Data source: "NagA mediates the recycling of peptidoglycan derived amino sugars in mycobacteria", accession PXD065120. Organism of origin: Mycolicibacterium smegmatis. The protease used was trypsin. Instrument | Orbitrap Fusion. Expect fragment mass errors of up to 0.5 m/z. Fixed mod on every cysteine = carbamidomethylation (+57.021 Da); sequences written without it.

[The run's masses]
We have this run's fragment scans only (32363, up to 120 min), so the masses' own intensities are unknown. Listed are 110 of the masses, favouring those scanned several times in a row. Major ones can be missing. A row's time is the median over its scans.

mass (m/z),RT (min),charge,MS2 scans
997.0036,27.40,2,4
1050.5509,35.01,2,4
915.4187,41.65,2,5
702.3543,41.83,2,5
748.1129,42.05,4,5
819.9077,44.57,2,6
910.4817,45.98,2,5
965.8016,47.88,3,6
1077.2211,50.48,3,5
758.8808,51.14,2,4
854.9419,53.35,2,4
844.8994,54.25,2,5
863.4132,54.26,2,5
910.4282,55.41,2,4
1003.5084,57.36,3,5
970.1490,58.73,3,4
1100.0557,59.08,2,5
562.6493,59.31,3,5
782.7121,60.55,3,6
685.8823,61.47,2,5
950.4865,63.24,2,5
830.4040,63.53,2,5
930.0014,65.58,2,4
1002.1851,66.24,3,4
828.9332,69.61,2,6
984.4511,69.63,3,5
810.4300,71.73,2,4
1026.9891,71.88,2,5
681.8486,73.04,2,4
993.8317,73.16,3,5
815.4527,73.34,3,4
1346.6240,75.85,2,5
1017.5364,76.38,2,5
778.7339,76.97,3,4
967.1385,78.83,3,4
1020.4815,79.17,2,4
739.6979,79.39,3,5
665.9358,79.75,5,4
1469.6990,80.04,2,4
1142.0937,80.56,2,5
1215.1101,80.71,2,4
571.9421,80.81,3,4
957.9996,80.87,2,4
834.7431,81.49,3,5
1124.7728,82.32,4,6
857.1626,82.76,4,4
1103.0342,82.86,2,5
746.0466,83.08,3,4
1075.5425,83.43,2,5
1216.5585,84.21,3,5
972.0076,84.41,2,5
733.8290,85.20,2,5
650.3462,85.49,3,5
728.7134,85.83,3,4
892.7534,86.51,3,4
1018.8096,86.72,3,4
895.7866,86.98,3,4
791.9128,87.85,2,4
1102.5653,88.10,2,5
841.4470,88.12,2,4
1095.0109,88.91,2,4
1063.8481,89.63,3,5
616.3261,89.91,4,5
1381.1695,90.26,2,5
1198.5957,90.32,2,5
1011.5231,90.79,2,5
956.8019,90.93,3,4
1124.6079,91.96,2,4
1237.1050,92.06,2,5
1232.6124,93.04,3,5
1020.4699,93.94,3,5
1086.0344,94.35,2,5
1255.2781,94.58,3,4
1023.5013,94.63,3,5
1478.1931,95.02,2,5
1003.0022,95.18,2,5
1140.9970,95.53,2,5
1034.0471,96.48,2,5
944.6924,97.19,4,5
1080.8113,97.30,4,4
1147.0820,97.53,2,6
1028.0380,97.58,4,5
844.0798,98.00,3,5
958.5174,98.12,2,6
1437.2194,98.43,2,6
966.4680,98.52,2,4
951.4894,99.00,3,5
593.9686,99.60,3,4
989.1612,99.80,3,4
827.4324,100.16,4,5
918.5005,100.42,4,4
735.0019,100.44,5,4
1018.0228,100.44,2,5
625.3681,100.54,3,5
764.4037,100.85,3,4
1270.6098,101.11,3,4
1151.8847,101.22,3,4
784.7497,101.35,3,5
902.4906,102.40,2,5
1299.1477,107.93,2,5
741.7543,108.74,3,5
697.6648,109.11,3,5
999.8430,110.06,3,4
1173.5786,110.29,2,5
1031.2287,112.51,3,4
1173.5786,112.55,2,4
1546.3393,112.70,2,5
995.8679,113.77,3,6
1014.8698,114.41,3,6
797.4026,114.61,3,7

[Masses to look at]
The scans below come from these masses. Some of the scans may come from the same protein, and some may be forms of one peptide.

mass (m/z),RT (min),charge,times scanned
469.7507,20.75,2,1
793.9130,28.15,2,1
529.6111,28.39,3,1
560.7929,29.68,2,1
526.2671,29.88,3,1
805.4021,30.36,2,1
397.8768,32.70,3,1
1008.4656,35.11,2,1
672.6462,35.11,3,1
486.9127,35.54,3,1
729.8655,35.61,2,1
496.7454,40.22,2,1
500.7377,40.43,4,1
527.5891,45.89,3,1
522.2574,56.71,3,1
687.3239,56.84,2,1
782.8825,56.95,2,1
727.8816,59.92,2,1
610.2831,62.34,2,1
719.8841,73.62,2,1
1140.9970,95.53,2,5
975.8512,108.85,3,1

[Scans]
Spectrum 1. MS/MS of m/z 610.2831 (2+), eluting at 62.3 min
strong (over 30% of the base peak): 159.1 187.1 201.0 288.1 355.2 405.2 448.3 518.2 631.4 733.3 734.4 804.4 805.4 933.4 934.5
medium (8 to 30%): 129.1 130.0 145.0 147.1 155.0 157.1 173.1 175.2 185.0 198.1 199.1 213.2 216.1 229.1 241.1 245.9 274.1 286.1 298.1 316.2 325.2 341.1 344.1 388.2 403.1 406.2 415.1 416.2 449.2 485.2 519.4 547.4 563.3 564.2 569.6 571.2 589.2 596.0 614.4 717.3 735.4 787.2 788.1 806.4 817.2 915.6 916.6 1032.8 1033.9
Likeliest peptide: DGDDWIINGSK (prob. 99%)
Assignments: 147.1 (y_1), 405.2 (y_4), 518.2 (y_5), 631.4 (y_6), 316.2 (y_6++), 173.1 (b_2), 288.1 (b_3), 403.1 (b_4), 589.2 (b_5), 129.1 (y_1-H2O), 130.0 (y_1-NH3), 216.1 (y_2-H2O), 155.0 (b_2-H2O), 571.2 (b_5-H2O), 145.0 (a_2), 159.1 (immonium W), 406.2 (y_4 13C)

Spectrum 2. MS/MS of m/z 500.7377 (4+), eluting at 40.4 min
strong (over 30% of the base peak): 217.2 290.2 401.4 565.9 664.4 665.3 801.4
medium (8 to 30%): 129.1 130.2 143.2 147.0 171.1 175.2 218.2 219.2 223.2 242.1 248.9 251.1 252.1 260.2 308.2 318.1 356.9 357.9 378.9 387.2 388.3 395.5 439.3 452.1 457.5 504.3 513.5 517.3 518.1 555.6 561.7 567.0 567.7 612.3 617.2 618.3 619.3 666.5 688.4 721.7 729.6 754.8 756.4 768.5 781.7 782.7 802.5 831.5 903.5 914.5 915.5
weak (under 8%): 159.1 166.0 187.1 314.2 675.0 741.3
Likeliest peptide: MGLHSQDTSELHFENVR (prob. 99%)
Assignments: 175.2 (y_1), 388.3 (y_3), 517.3 (y_4), 664.4 (y_5), 801.4 (y_6), 401.4 (y_6++), 914.5 (y_7), 565.9 (y_9++), 781.7 (y_13++), 439.3 (b_4), 171.1 (b_2-H2O), 741.3 (a_7), 665.3 (y_5 13C), 802.5 (y_6 13C), 915.5 (y_7 13C)

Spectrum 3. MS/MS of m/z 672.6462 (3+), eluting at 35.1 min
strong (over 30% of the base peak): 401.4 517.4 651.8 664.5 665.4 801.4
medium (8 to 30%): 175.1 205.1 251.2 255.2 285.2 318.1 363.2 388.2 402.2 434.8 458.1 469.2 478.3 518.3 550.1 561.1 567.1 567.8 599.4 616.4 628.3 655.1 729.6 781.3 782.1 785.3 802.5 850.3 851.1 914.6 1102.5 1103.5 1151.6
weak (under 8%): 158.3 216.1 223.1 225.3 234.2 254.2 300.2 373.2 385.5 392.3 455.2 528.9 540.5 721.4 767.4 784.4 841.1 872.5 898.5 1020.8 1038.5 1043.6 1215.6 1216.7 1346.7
Compared with scan 2, this peptide measures about 16.00 Da heavier. Recurring here: scan 2's y_1, y_3, y_4, y_5, y_6, y_6++, y_7 and y_13++. Moved by the same mass: that scan's b_4 to 455.2.
Likeliest peptide: M(+15.99)GLHSQDTSELHFENVR (prob. 99%)
Assignments: 175.1 (y_1), 388.2 (y_3), 517.4 (y_4), 664.5 (y_5), 801.4 (y_6), 401.4 (y_6++), 914.6 (y_7), 458.1 (y_7++), 1043.6 (y_8), 616.4 (y_10++), 1346.7 (y_11), 781.3 (y_13++), 850.3 (y_14++), 567.1 (y_14+++), 205.1 (b_2), 318.1 (b_3), 455.2 (b_4), 785.3 (b_7), 1102.5 (b_10), 1215.6 (b_11), 784.4 (y_6-NH3), 841.1 (y_14-H2O++), 300.2 (b_3-H2O), 767.4 (b_7-H2O), 434.8 (b_8-H2O++), 478.3 (b_9-H2O++), 599.4 (b_11-H2O++), 518.3 (y_4 13C), 665.4 (y_5 13C), 802.5 (y_6 13C), 1216.7 (b_11 13C)

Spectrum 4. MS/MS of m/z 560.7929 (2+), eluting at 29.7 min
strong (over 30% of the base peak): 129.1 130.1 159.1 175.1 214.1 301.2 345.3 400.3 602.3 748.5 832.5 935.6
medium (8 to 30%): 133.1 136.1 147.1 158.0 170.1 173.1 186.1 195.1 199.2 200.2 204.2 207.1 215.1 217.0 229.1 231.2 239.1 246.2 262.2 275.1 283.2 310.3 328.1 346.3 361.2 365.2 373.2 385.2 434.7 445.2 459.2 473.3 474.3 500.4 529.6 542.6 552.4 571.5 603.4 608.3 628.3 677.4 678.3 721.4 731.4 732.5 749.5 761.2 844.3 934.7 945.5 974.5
Likeliest peptide: WWATETAKK (prob. 99%)
Assignments: 147.1 (y_1), 275.1 (y_2), 346.3 (y_3), 677.4 (y_6), 748.5 (y_7), 373.2 (b_2), 974.5 (b_8), 129.1 (y_1-H2O), 731.4 (y_7-NH3), 345.3 (a_2), 749.5 (y_7 13C)

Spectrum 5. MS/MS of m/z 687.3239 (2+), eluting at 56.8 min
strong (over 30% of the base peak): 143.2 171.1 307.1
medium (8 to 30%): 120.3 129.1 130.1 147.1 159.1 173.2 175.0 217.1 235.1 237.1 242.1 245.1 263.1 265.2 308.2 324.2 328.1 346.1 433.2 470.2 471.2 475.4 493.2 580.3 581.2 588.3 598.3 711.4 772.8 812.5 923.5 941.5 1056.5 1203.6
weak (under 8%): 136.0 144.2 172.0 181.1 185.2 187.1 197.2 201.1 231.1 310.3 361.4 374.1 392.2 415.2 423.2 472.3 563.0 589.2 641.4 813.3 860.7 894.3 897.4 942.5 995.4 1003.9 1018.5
Likeliest peptide: AVFDETLQYCK (prob. 99%)
Assignments: 147.1 (y_1), 307.1 (y_2), 470.2 (y_3), 598.3 (y_4), 711.4 (y_5), 812.5 (y_6), 941.5 (y_7), 1056.5 (y_8), 1203.6 (y_9), 171.1 (b_2), 433.2 (b_4), 129.1 (y_1-H2O), 580.3 (y_4-H2O), 581.2 (y_4-NH3), 923.5 (y_7-H2O), 415.2 (b_4-H2O), 143.2 (a_2), 136.0 (immonium Y), 471.2 (y_3 13C), 813.3 (y_6 13C), 942.5 (y_7 13C)

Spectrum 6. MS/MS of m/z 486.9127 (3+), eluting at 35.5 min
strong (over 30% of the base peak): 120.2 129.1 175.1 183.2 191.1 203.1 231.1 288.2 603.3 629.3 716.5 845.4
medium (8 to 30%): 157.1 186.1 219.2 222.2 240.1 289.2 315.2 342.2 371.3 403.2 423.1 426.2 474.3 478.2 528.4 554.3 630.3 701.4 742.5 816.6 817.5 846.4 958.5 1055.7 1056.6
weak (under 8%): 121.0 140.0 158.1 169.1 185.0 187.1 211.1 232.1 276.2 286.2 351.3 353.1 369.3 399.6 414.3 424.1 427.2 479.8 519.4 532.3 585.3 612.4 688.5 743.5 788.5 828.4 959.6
Likeliest peptide: AFGQPIGSFQHNR (prob. 99%)
Assignments: 175.1 (y_1), 289.2 (y_2), 426.2 (y_3), 554.3 (y_4), 701.4 (y_5), 351.3 (y_5++), 788.5 (y_6), 845.4 (y_7), 423.1 (y_7++), 958.5 (y_8), 479.8 (y_8++), 1055.7 (y_9), 528.4 (y_9++), 219.2 (b_2), 276.2 (b_3), 157.1 (y_1-H2O), 828.4 (y_7-NH3), 519.4 (y_9-H2O++), 191.1 (a_2), 120.2 (immonium F), 846.4 (y_7 13C), 959.6 (y_8 13C), 1056.6 (y_9 13C)

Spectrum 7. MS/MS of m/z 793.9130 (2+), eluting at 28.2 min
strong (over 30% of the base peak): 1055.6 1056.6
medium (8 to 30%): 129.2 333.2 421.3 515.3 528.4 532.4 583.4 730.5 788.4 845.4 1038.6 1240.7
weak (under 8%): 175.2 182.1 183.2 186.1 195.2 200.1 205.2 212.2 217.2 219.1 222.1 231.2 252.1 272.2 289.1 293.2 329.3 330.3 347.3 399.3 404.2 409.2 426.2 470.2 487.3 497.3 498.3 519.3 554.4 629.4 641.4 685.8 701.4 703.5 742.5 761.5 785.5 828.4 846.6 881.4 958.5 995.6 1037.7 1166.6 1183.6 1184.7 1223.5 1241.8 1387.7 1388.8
Compared with scan 6, this peptide measures about 128.10 Da heavier. Recurring here: scan 6's y_3, y_4, y_5, y_6, y_7, y_8, y_9 and y_9++. Moved by the same mass: that scan's b_2 to 347.3 (b_3 here), b_3 to 404.2 (b_4 here).
Likeliest peptide: KAFGQPIGSFQHNR (prob. 99%)
Assignments: 175.2 (y_1), 289.1 (y_2), 426.2 (y_3), 554.4 (y_4), 701.4 (y_5), 788.4 (y_6), 845.4 (y_7), 958.5 (y_8), 1055.6 (y_9), 528.4 (y_9++), 1183.6 (y_10), 1240.7 (y_11), 1387.7 (y_12), 200.1 (b_2), 347.3 (b_3), 404.2 (b_4), 532.4 (b_5), 629.4 (b_6), 742.5 (b_7), 272.2 (y_2-NH3), 409.2 (y_3-NH3), 828.4 (y_7-NH3), 1038.6 (y_9-NH3), 1166.6 (y_10-NH3), 583.4 (y_10-H2O++), 1223.5 (y_11-NH3), 182.1 (b_2-H2O), 183.2 (b_2-NH3), 329.3 (b_3-H2O), 515.3 (b_5-NH3), 846.6 (y_7 13C), 1056.6 (y_9 13C), 1184.7 (y_10 13C), 1241.8 (y_11 13C), 1388.8 (y_12 13C)

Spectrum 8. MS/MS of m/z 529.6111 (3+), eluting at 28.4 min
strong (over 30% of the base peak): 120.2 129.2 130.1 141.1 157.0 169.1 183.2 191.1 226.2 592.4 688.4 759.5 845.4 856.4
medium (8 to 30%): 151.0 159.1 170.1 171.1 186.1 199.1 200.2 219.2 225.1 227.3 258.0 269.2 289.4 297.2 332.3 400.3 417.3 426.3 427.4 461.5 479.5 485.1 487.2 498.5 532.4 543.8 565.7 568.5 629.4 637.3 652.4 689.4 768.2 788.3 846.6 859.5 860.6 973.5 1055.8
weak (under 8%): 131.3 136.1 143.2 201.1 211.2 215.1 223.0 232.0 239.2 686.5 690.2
The same neutral mass as scan 7, at another charge and at about the same time. Shared peaks include scan 7's b_2, b_5, b_6, y_2, y_3, y_6, y_7 and y_9.
Likeliest peptide: KAFGQPIGSFQHNR (prob. 99%)
Assignments: 289.4 (y_2), 426.3 (y_3), 788.3 (y_6), 845.4 (y_7), 1055.8 (y_9), 592.4 (y_10++), 487.2 (y_13+++), 200.2 (b_2), 532.4 (b_5), 629.4 (b_6), 400.3 (b_8++), 183.2 (b_2-NH3), 120.2 (immonium F)

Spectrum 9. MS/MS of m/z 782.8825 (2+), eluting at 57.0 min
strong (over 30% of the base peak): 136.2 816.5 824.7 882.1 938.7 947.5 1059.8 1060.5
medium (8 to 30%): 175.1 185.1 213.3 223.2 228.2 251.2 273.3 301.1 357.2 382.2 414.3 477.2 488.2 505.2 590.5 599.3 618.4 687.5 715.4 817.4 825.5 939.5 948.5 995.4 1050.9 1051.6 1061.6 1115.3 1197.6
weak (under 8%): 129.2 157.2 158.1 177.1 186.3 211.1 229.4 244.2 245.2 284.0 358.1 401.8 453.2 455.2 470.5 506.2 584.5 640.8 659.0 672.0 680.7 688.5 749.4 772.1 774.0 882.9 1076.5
Likeliest peptide: GFYHLMTNLPSER (prob. 99%)
Assignments: 175.1 (y_1), 488.2 (y_4), 715.4 (y_6), 816.5 (y_7), 947.5 (y_8), 1060.5 (y_9), 1197.6 (y_10), 599.3 (y_10++), 505.2 (b_4), 618.4 (b_5), 749.4 (b_6), 157.2 (y_1-H2O), 177.1 (a_2), 477.2 (a_4), 590.5 (y_10-H2O++ or a_5), 774.0 (precursor-H2O++), 136.2 (immonium Y), 506.2 (b_4 13C), 817.4 (y_7 13C), 948.5 (y_8 13C), 1061.6 (y_9 13C)

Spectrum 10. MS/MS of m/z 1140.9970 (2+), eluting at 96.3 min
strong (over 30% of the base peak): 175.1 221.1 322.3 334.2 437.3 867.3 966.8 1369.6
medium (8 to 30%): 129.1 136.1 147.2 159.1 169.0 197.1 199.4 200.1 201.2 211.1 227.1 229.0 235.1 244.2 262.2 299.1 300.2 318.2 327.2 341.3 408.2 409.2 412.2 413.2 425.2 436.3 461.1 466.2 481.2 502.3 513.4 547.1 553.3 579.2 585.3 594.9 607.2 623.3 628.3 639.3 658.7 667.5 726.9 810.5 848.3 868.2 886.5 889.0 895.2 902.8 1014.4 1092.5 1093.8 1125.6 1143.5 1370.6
Likeliest peptide: YGLIGFNM(+15.99)PEEFGGGGSDDFR (prob. 99%)
Assignments: 175.1 (y_1), 322.3 (y_2), 437.3 (y_3), 639.3 (y_5), 810.5 (y_8), 867.3 (y_9), 1014.4 (y_10), 1143.5 (y_11), 1369.6 (y_13), 221.1 (b_2), 334.2 (b_3), 623.3 (a_6), 868.2 (y_9 13C), 1370.6 (y_13 13C)

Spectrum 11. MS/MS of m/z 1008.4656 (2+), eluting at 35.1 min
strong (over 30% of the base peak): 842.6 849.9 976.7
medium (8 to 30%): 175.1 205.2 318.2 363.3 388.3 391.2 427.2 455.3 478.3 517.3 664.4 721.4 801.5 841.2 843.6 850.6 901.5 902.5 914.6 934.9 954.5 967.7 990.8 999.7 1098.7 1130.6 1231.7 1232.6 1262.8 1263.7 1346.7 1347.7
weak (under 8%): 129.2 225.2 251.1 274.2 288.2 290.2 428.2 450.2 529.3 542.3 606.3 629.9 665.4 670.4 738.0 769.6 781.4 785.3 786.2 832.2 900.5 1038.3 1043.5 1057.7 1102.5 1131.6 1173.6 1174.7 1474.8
The same neutral mass as scan 3, in a different charge state and at about the same time. Shared peaks include scan 3's y_4, y_5, y_6, y_7, y_8, y_11, y_13++ and y_14++.
Likeliest peptide: M(+15.99)GLHSQDTSELHFENVR (prob. 99%)
Assignments: 175.1 (y_1), 274.2 (y_2), 388.3 (y_3), 517.3 (y_4), 664.4 (y_5), 801.5 (y_6), 914.6 (y_7), 1043.5 (y_8), 1130.6 (y_9), 1231.7 (y_10), 1346.7 (y_11), 1474.8 (y_12), 738.0 (y_12++), 781.4 (y_13++), 849.9 (y_14++), 934.9 (y_16++), 205.2 (b_2), 318.2 (b_3), 455.3 (b_4), 542.3 (b_5), 670.4 (b_6), 785.3 (b_7), 1102.5 (b_10), 841.2 (y_14-H2O++), 290.2 (a_3), 427.2 (a_4), 999.7 (precursor-H2O++), 665.4 (y_5 13C), 786.2 (b_7 13C), 1131.6 (y_9 13C), 1232.6 (y_10 13C), 1347.7 (y_11 13C)

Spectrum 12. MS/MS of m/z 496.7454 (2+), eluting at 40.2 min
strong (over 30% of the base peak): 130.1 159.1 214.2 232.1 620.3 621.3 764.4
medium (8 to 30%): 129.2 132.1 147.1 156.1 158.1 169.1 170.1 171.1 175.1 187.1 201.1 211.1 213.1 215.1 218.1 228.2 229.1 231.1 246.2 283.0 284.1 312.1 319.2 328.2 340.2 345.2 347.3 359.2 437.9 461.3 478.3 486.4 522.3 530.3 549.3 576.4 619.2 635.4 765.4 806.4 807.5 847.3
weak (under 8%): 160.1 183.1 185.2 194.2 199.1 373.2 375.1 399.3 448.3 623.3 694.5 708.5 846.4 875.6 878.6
Compared with scan 4, the neutral mass is about 128.10 Da lighter. Recurring here: that scan's b_2 and y_1. Moved by the same mass: that scan's b_8 to 846.4 (b_7 here), y_3 to 218.1 (y_2 here), y_6 to 549.3 (y_5 here), y_7 to 620.3 (y_6 here).
Likeliest peptide: WWATETAK (prob. 99%)
Assignments: 147.1 (y_1), 218.1 (y_2), 319.2 (y_3), 448.3 (y_4), 549.3 (y_5), 620.3 (y_6), 806.4 (y_7), 373.2 (b_2), 846.4 (b_7), 129.2 (y_1-H2O), 130.1 (y_1-NH3), 201.1 (y_2-NH3), 345.2 (a_2)

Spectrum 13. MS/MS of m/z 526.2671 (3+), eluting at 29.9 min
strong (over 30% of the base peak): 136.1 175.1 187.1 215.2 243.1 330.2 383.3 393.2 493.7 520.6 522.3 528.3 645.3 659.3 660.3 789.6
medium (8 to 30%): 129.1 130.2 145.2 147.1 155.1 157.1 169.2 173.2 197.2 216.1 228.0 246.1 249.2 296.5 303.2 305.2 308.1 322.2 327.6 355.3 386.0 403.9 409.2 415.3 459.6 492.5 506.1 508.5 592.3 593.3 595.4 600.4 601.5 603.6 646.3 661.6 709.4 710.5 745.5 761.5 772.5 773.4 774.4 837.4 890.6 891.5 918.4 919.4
Likeliest peptide: RLIYNEEHEAFR (prob. 99%)
Assignments: 175.1 (y_1), 322.2 (y_2), 393.2 (y_3), 197.2 (y_3++), 522.3 (y_4), 659.3 (y_5), 330.2 (y_5++), 383.3 (b_3), 660.3 (b_5), 918.4 (b_7), 157.1 (y_1-H2O), 305.2 (y_2-NH3), 129.1 (a_1), 355.3 (a_3), 459.6 (b_7++ or y_7++), 528.3 (b_8++ or b_4-H2O), 520.6 (precursor-H2O+++), 136.1 (immonium Y), 919.4 (b_7 13C)

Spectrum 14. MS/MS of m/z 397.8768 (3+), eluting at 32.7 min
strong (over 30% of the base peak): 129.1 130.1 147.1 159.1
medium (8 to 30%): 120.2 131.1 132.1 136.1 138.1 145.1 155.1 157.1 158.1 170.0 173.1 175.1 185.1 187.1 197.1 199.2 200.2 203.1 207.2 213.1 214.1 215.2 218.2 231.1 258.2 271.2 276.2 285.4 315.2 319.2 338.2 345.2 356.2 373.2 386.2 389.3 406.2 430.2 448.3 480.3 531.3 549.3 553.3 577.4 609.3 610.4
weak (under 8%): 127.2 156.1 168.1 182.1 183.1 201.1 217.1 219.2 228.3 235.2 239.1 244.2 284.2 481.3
Compared with scan 12, this peptide measures about 199.13 Da heavier. The peaks in common include that scan's y_1, y_2, y_3, y_4 and y_5.
Likeliest peptide: AKWWATETAK (prob. 99%)
Assignments: 147.1 (y_1), 218.2 (y_2), 319.2 (y_3), 448.3 (y_4), 549.3 (y_5), 200.2 (b_2), 386.2 (b_3), 129.1 (y_1-H2O), 130.1 (y_1-NH3), 430.2 (y_4-H2O), 182.1 (b_2-H2O), 159.1 (immonium W)

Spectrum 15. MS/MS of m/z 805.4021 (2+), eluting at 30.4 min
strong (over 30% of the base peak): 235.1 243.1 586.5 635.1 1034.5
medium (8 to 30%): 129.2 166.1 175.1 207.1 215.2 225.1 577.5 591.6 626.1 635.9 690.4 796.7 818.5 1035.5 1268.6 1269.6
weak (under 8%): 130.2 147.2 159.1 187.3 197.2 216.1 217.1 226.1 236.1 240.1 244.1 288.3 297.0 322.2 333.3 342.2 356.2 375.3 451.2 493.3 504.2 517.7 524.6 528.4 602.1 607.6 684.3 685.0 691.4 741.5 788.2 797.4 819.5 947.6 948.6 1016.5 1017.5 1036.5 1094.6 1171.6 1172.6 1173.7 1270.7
Likeliest peptide: ELVPHSEKWEAER (prob. 99%)
Assignments: 175.1 (y_1), 375.3 (y_3), 504.2 (y_4), 690.4 (y_5), 818.5 (y_6), 947.6 (y_7), 1034.5 (y_8), 1171.6 (y_9), 586.5 (y_9++), 1268.6 (y_10), 635.1 (y_10++), 243.1 (b_2), 342.2 (b_3), 1016.5 (y_8-H2O), 577.5 (y_9-H2O++), 626.1 (y_10-H2O++), 225.1 (b_2-H2O), 215.2 (a_2), 796.7 (precursor-H2O++), 159.1 (immonium W), 691.4 (y_5 13C), 819.5 (y_6 13C), 1035.5 (y_8 13C), 1172.6 (y_9 13C)

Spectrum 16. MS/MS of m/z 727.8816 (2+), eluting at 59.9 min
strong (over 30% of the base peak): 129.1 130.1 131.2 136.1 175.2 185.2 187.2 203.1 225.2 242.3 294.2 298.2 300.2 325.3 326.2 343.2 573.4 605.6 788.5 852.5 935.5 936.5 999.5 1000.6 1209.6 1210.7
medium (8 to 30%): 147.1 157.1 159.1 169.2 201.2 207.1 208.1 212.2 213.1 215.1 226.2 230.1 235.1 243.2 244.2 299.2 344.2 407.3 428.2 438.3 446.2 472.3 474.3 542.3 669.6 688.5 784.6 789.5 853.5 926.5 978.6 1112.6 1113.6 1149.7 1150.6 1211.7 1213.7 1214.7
Likeliest peptide: IQTIFGGTTEIM(+15.99)K (prob. 99%)
Assignments: 147.1 (y_1), 294.2 (y_2), 407.3 (y_3), 852.5 (y_8), 999.5 (y_9), 1112.6 (y_10), 1213.7 (y_11), 242.3 (b_2), 343.2 (b_3), 129.1 (y_1-H2O), 225.2 (b_2-NH3), 325.3 (b_3-H2O), 438.3 (b_4-H2O), 428.2 (a_4), 1000.6 (y_9 13C), 1214.7 (y_11 13C)

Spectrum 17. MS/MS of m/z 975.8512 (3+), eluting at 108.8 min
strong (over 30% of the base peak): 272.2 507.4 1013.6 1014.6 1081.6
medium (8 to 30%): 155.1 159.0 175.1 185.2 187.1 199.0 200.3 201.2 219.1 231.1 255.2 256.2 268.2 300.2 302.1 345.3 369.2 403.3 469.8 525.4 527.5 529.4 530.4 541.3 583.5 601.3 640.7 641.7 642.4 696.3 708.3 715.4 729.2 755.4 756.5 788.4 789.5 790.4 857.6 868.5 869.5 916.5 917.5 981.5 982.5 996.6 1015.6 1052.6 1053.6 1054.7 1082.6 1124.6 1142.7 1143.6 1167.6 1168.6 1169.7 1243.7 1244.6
Likeliest peptide: WLPGITSGELIIAIAM(+15.99)TEPGAGSDLAGIR (prob. 90%)
Assignments: 175.1 (y_1), 345.3 (y_3), 529.4 (y_5), 788.4 (y_8), 916.5 (y_10), 1013.6 (y_11), 507.4 (y_11++), 1142.7 (y_12), 1243.7 (y_13), 300.2 (b_2), 755.4 (b_7), 1054.7 (b_10), 1167.6 (b_11), 1124.6 (y_12-H2O), 272.2 (a_2), 996.6 (y_11-NH3 or b_19-H2O++), 159.0 (immonium W), 756.5 (b_7 13C), 789.5 (y_8 13C), 917.5 (y_10 13C), 1014.6 (y_11 13C), 1168.6 (b_11 13C)

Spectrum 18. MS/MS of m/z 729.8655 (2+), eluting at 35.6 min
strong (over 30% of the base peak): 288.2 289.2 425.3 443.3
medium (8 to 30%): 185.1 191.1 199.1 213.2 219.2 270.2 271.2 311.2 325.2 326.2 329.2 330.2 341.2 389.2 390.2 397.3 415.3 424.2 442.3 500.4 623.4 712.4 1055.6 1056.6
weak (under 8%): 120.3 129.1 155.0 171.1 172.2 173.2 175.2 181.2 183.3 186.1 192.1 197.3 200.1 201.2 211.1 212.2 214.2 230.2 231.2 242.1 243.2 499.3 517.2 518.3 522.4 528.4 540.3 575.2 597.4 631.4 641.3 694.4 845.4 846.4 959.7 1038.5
The same neutral mass as scan 6, at another charge and at about the same time. The peaks in common include scan 6's b_2, y_1, y_7, y_9 and y_9++.
Likeliest peptide: AFGQPIGSFQHNR (prob. 90%)
Assignments: 175.2 (y_1), 845.4 (y_7), 1055.6 (y_9), 528.4 (y_9++), 694.4 (y_12++), 219.2 (b_2), 191.1 (a_2), 120.3 (immonium F), 846.4 (y_7 13C), 1056.6 (y_9 13C)

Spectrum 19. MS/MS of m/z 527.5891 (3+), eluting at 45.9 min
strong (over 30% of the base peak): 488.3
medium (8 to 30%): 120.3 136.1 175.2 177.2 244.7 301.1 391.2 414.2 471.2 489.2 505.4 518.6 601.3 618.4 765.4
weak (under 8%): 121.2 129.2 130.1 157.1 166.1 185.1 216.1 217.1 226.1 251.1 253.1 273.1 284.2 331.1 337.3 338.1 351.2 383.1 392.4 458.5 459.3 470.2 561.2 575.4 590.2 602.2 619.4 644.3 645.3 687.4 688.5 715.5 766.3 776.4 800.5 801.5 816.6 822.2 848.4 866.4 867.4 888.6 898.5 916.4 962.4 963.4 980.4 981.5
Compared with scan 9, the neutral mass is about 16.00 Da heavier. The peaks in common include that scan's b_4, b_5, y_1, y_4, y_6 and y_7. Moved by the same mass: that scan's b_6 to 765.4.
Likeliest peptide: GFYHLM(+15.99)TNLPSER (prob. 99%)
Assignments: 175.2 (y_1), 391.2 (y_3), 488.3 (y_4), 244.7 (y_4++), 601.3 (y_5), 715.5 (y_6), 816.6 (y_7), 505.4 (b_4), 253.1 (b_4++), 618.4 (b_5), 765.4 (b_6), 866.4 (b_7), 980.4 (b_8), 157.1 (y_1-H2O), 470.2 (y_4-H2O), 471.2 (y_4-NH3), 848.4 (b_7-H2O), 962.4 (b_8-H2O), 177.2 (a_2), 120.3 (immonium F), 136.1 (immonium Y), 392.4 (y_3 13C), 489.2 (y_4 13C), 602.2 (y_5 13C), 619.4 (b_5 13C), 766.3 (b_6 13C), 867.4 (b_7 13C)

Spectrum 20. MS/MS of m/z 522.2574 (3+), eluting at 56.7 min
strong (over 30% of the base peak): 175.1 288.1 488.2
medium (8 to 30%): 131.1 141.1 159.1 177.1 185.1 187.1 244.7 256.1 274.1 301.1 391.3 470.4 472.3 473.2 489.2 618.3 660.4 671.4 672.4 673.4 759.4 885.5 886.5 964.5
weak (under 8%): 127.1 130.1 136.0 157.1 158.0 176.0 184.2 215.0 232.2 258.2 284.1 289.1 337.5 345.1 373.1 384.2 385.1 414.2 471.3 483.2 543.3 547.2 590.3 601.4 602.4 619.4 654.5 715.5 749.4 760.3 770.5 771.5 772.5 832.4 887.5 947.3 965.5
Same neutral mass as scan 9, in a different charge state and at about the same time. Shared peaks include scan 9's b_5, b_6, y_1, y_4 and y_6.
Likeliest peptide: GFYHLMTNLPSER (prob. 99%)
Assignments: 175.1 (y_1), 391.3 (y_3), 488.2 (y_4), 244.7 (y_4++), 601.4 (y_5), 301.1 (y_5++), 715.5 (y_6), 618.3 (b_5), 749.4 (b_6), 964.5 (b_8), 157.1 (y_1-H2O), 373.1 (y_3-H2O), 187.1 (b_2-H2O), 177.1 (a_2), 136.0 (immonium Y), 489.2 (y_4 13C), 965.5 (b_8 13C)

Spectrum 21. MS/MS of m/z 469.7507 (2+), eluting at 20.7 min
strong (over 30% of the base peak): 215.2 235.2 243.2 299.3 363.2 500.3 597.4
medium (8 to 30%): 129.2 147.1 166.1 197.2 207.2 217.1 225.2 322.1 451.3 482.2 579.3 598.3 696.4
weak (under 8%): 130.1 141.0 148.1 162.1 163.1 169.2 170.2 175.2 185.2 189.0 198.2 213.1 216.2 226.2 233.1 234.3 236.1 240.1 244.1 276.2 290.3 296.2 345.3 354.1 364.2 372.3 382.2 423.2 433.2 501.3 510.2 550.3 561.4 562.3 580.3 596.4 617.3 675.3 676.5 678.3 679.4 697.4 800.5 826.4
Relative to scan 15, this peptide measures about 671.30 Da lighter. Shared peaks include that scan's b_2. Moved by the same mass: that scan's y_6 to 147.1 (y_1 here), y_7 to 276.2 (y_2 here), y_8 to 363.2 (y_3 here), y_9 to 500.3 (y_4 here), y_10 to 597.4 (y_5 here).
Likeliest peptide: ELVPHSEK (prob. 99%)
Assignments: 147.1 (y_1), 276.2 (y_2), 363.2 (y_3), 500.3 (y_4), 597.4 (y_5), 299.3 (y_5++), 696.4 (y_6), 243.2 (b_2), 129.2 (y_1-H2O), 345.3 (y_3-H2O), 482.2 (y_4-H2O), 579.3 (y_5-H2O), 678.3 (y_6-H2O), 225.2 (b_2-H2O), 215.2 (a_2), 364.2 (y_3 13C), 501.3 (y_4 13C), 598.3 (y_5 13C), 697.4 (y_6 13C)

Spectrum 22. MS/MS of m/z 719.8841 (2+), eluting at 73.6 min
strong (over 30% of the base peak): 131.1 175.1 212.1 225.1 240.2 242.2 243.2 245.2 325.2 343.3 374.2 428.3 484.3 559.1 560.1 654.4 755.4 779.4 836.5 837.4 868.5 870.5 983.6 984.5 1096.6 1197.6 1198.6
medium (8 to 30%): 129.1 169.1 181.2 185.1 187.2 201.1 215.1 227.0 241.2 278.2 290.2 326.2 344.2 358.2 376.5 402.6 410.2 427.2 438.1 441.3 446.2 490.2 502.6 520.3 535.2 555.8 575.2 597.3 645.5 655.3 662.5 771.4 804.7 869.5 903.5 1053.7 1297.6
Compared with scan 16, the neutral mass is about 16.00 Da lighter. The peaks in common include scan 16's b_2 and b_3. Moved by the same mass: scan 16's y_2 to 278.2, y_8 to 836.5, y_9 to 983.6, y_10 to 1096.6, y_11 to 1197.6.
Likeliest peptide: IQTIFGGTTEIMK (prob. 99%)
Assignments: 278.2 (y_2), 520.3 (y_4), 779.4 (y_7), 836.5 (y_8), 983.6 (y_9), 1096.6 (y_10), 1197.6 (y_11), 242.2 (b_2), 343.3 (b_3), 129.1 (y_1-H2O), 225.1 (b_2-NH3), 325.2 (b_3-H2O), 837.4 (y_8 13C), 984.5 (y_9 13C), 1198.6 (y_11 13C)

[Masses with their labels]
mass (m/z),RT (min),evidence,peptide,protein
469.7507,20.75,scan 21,ELVPHSEK,Acyl-[acyl-carrier-protein] dehydrogenase MbtN (I7GDP0)
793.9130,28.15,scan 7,KAFGQPIGSFQHNR,Acyl-[acyl-carrier-protein] dehydrogenase MbtN (I7GDP0)
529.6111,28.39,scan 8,KAFGQPIGSFQHNR,Acyl-[acyl-carrier-protein] dehydrogenase MbtN (I7GDP0)
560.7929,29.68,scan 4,WWATETAKK,Acyl-[acyl-carrier-protein] dehydrogenase MbtN (I7GDP0)
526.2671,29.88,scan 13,RLIYNEEHEAFR,Acyl-[acyl-carrier-protein] dehydrogenase MbtN (I7GDP0)
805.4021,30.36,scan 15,ELVPHSEKWEAER,Acyl-[acyl-carrier-protein] dehydrogenase MbtN (I7GDP0)
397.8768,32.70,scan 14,AKWWATETAK,Acyl-[acyl-carrier-protein] dehydrogenase MbtN (I7GDP0)
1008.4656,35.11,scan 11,M(+15.99)GLHSQDTSELHFENVR,Acyl-[acyl-carrier-protein] dehydrogenase MbtN (I7GDP0)
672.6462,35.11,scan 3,M(+15.99)GLHSQDTSELHFENVR,Acyl-[acyl-carrier-protein] dehydrogenase MbtN (I7GDP0)
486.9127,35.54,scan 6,AFGQPIGSFQHNR,Acyl-[acyl-carrier-protein] dehydrogenase MbtN (I7GDP0)
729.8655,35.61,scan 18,AFGQPIGSFQHNR,Acyl-[acyl-carrier-protein] dehydrogenase MbtN (I7GDP0)
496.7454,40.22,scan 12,WWATETAK,Acyl-[acyl-carrier-protein] dehydrogenase MbtN (I7GDP0)
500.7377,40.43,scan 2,MGLHSQDTSELHFENVR,Acyl-[acyl-carrier-protein] dehydrogenase MbtN (I7GDP0)
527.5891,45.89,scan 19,GFYHLM(+15.99)TNLPSER,Acyl-[acyl-carrier-protein] dehydrogenase MbtN (I7GDP0)
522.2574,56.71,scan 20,GFYHLMTNLPSER,Acyl-[acyl-carrier-protein] dehydrogenase MbtN (I7GDP0)
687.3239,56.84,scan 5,AVFDETLQYCK,Acyl-[acyl-carrier-protein] dehydrogenase MbtN (I7GDP0)
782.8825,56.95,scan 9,GFYHLMTNLPSER,Acyl-[acyl-carrier-protein] dehydrogenase MbtN (I7GDP0)
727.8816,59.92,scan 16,IQTIFGGTTEIM(+15.99)K,Acyl-[acyl-carrier-protein] dehydrogenase MbtN (I7GDP0)
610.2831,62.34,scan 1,DGDDWIINGSK,Acyl-[acyl-carrier-protein] dehydrogenase MbtN (I7GDP0)
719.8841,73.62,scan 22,IQTIFGGTTEIMK,Acyl-[acyl-carrier-protein] dehydrogenase MbtN (I7GDP0)
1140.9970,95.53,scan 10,YGLIGFNM(+15.99)PEEFGGGGSDDFR,Acyl-[acyl-carrier-protein] dehydrogenase MbtN (I7GDP0)
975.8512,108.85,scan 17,WLPGITSGELIIAIAM(+15.99)TEPGAGSDLAGIR,Acyl-[acyl-carrier-protein] dehydrogenase MbtN (I7GDP0)

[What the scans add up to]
- Scans 1, 2, 3, 4, 5, 6, 7, 8, 9, 10, 11, 12, 13, 14, 15, 16, 17, 18, 19, 20, 21 and 22: 15 peptides of Acyl-[acyl-carrier-protein] dehydrogenase MbtN (MSMEI_5062, I7GDP0). These scans cover residues 3-14, 24-36, 49-69, 111-139, 145-155, 203-219, 232-244, 257-267, 270-283, 320-330 and 359-371 of its 380 residues.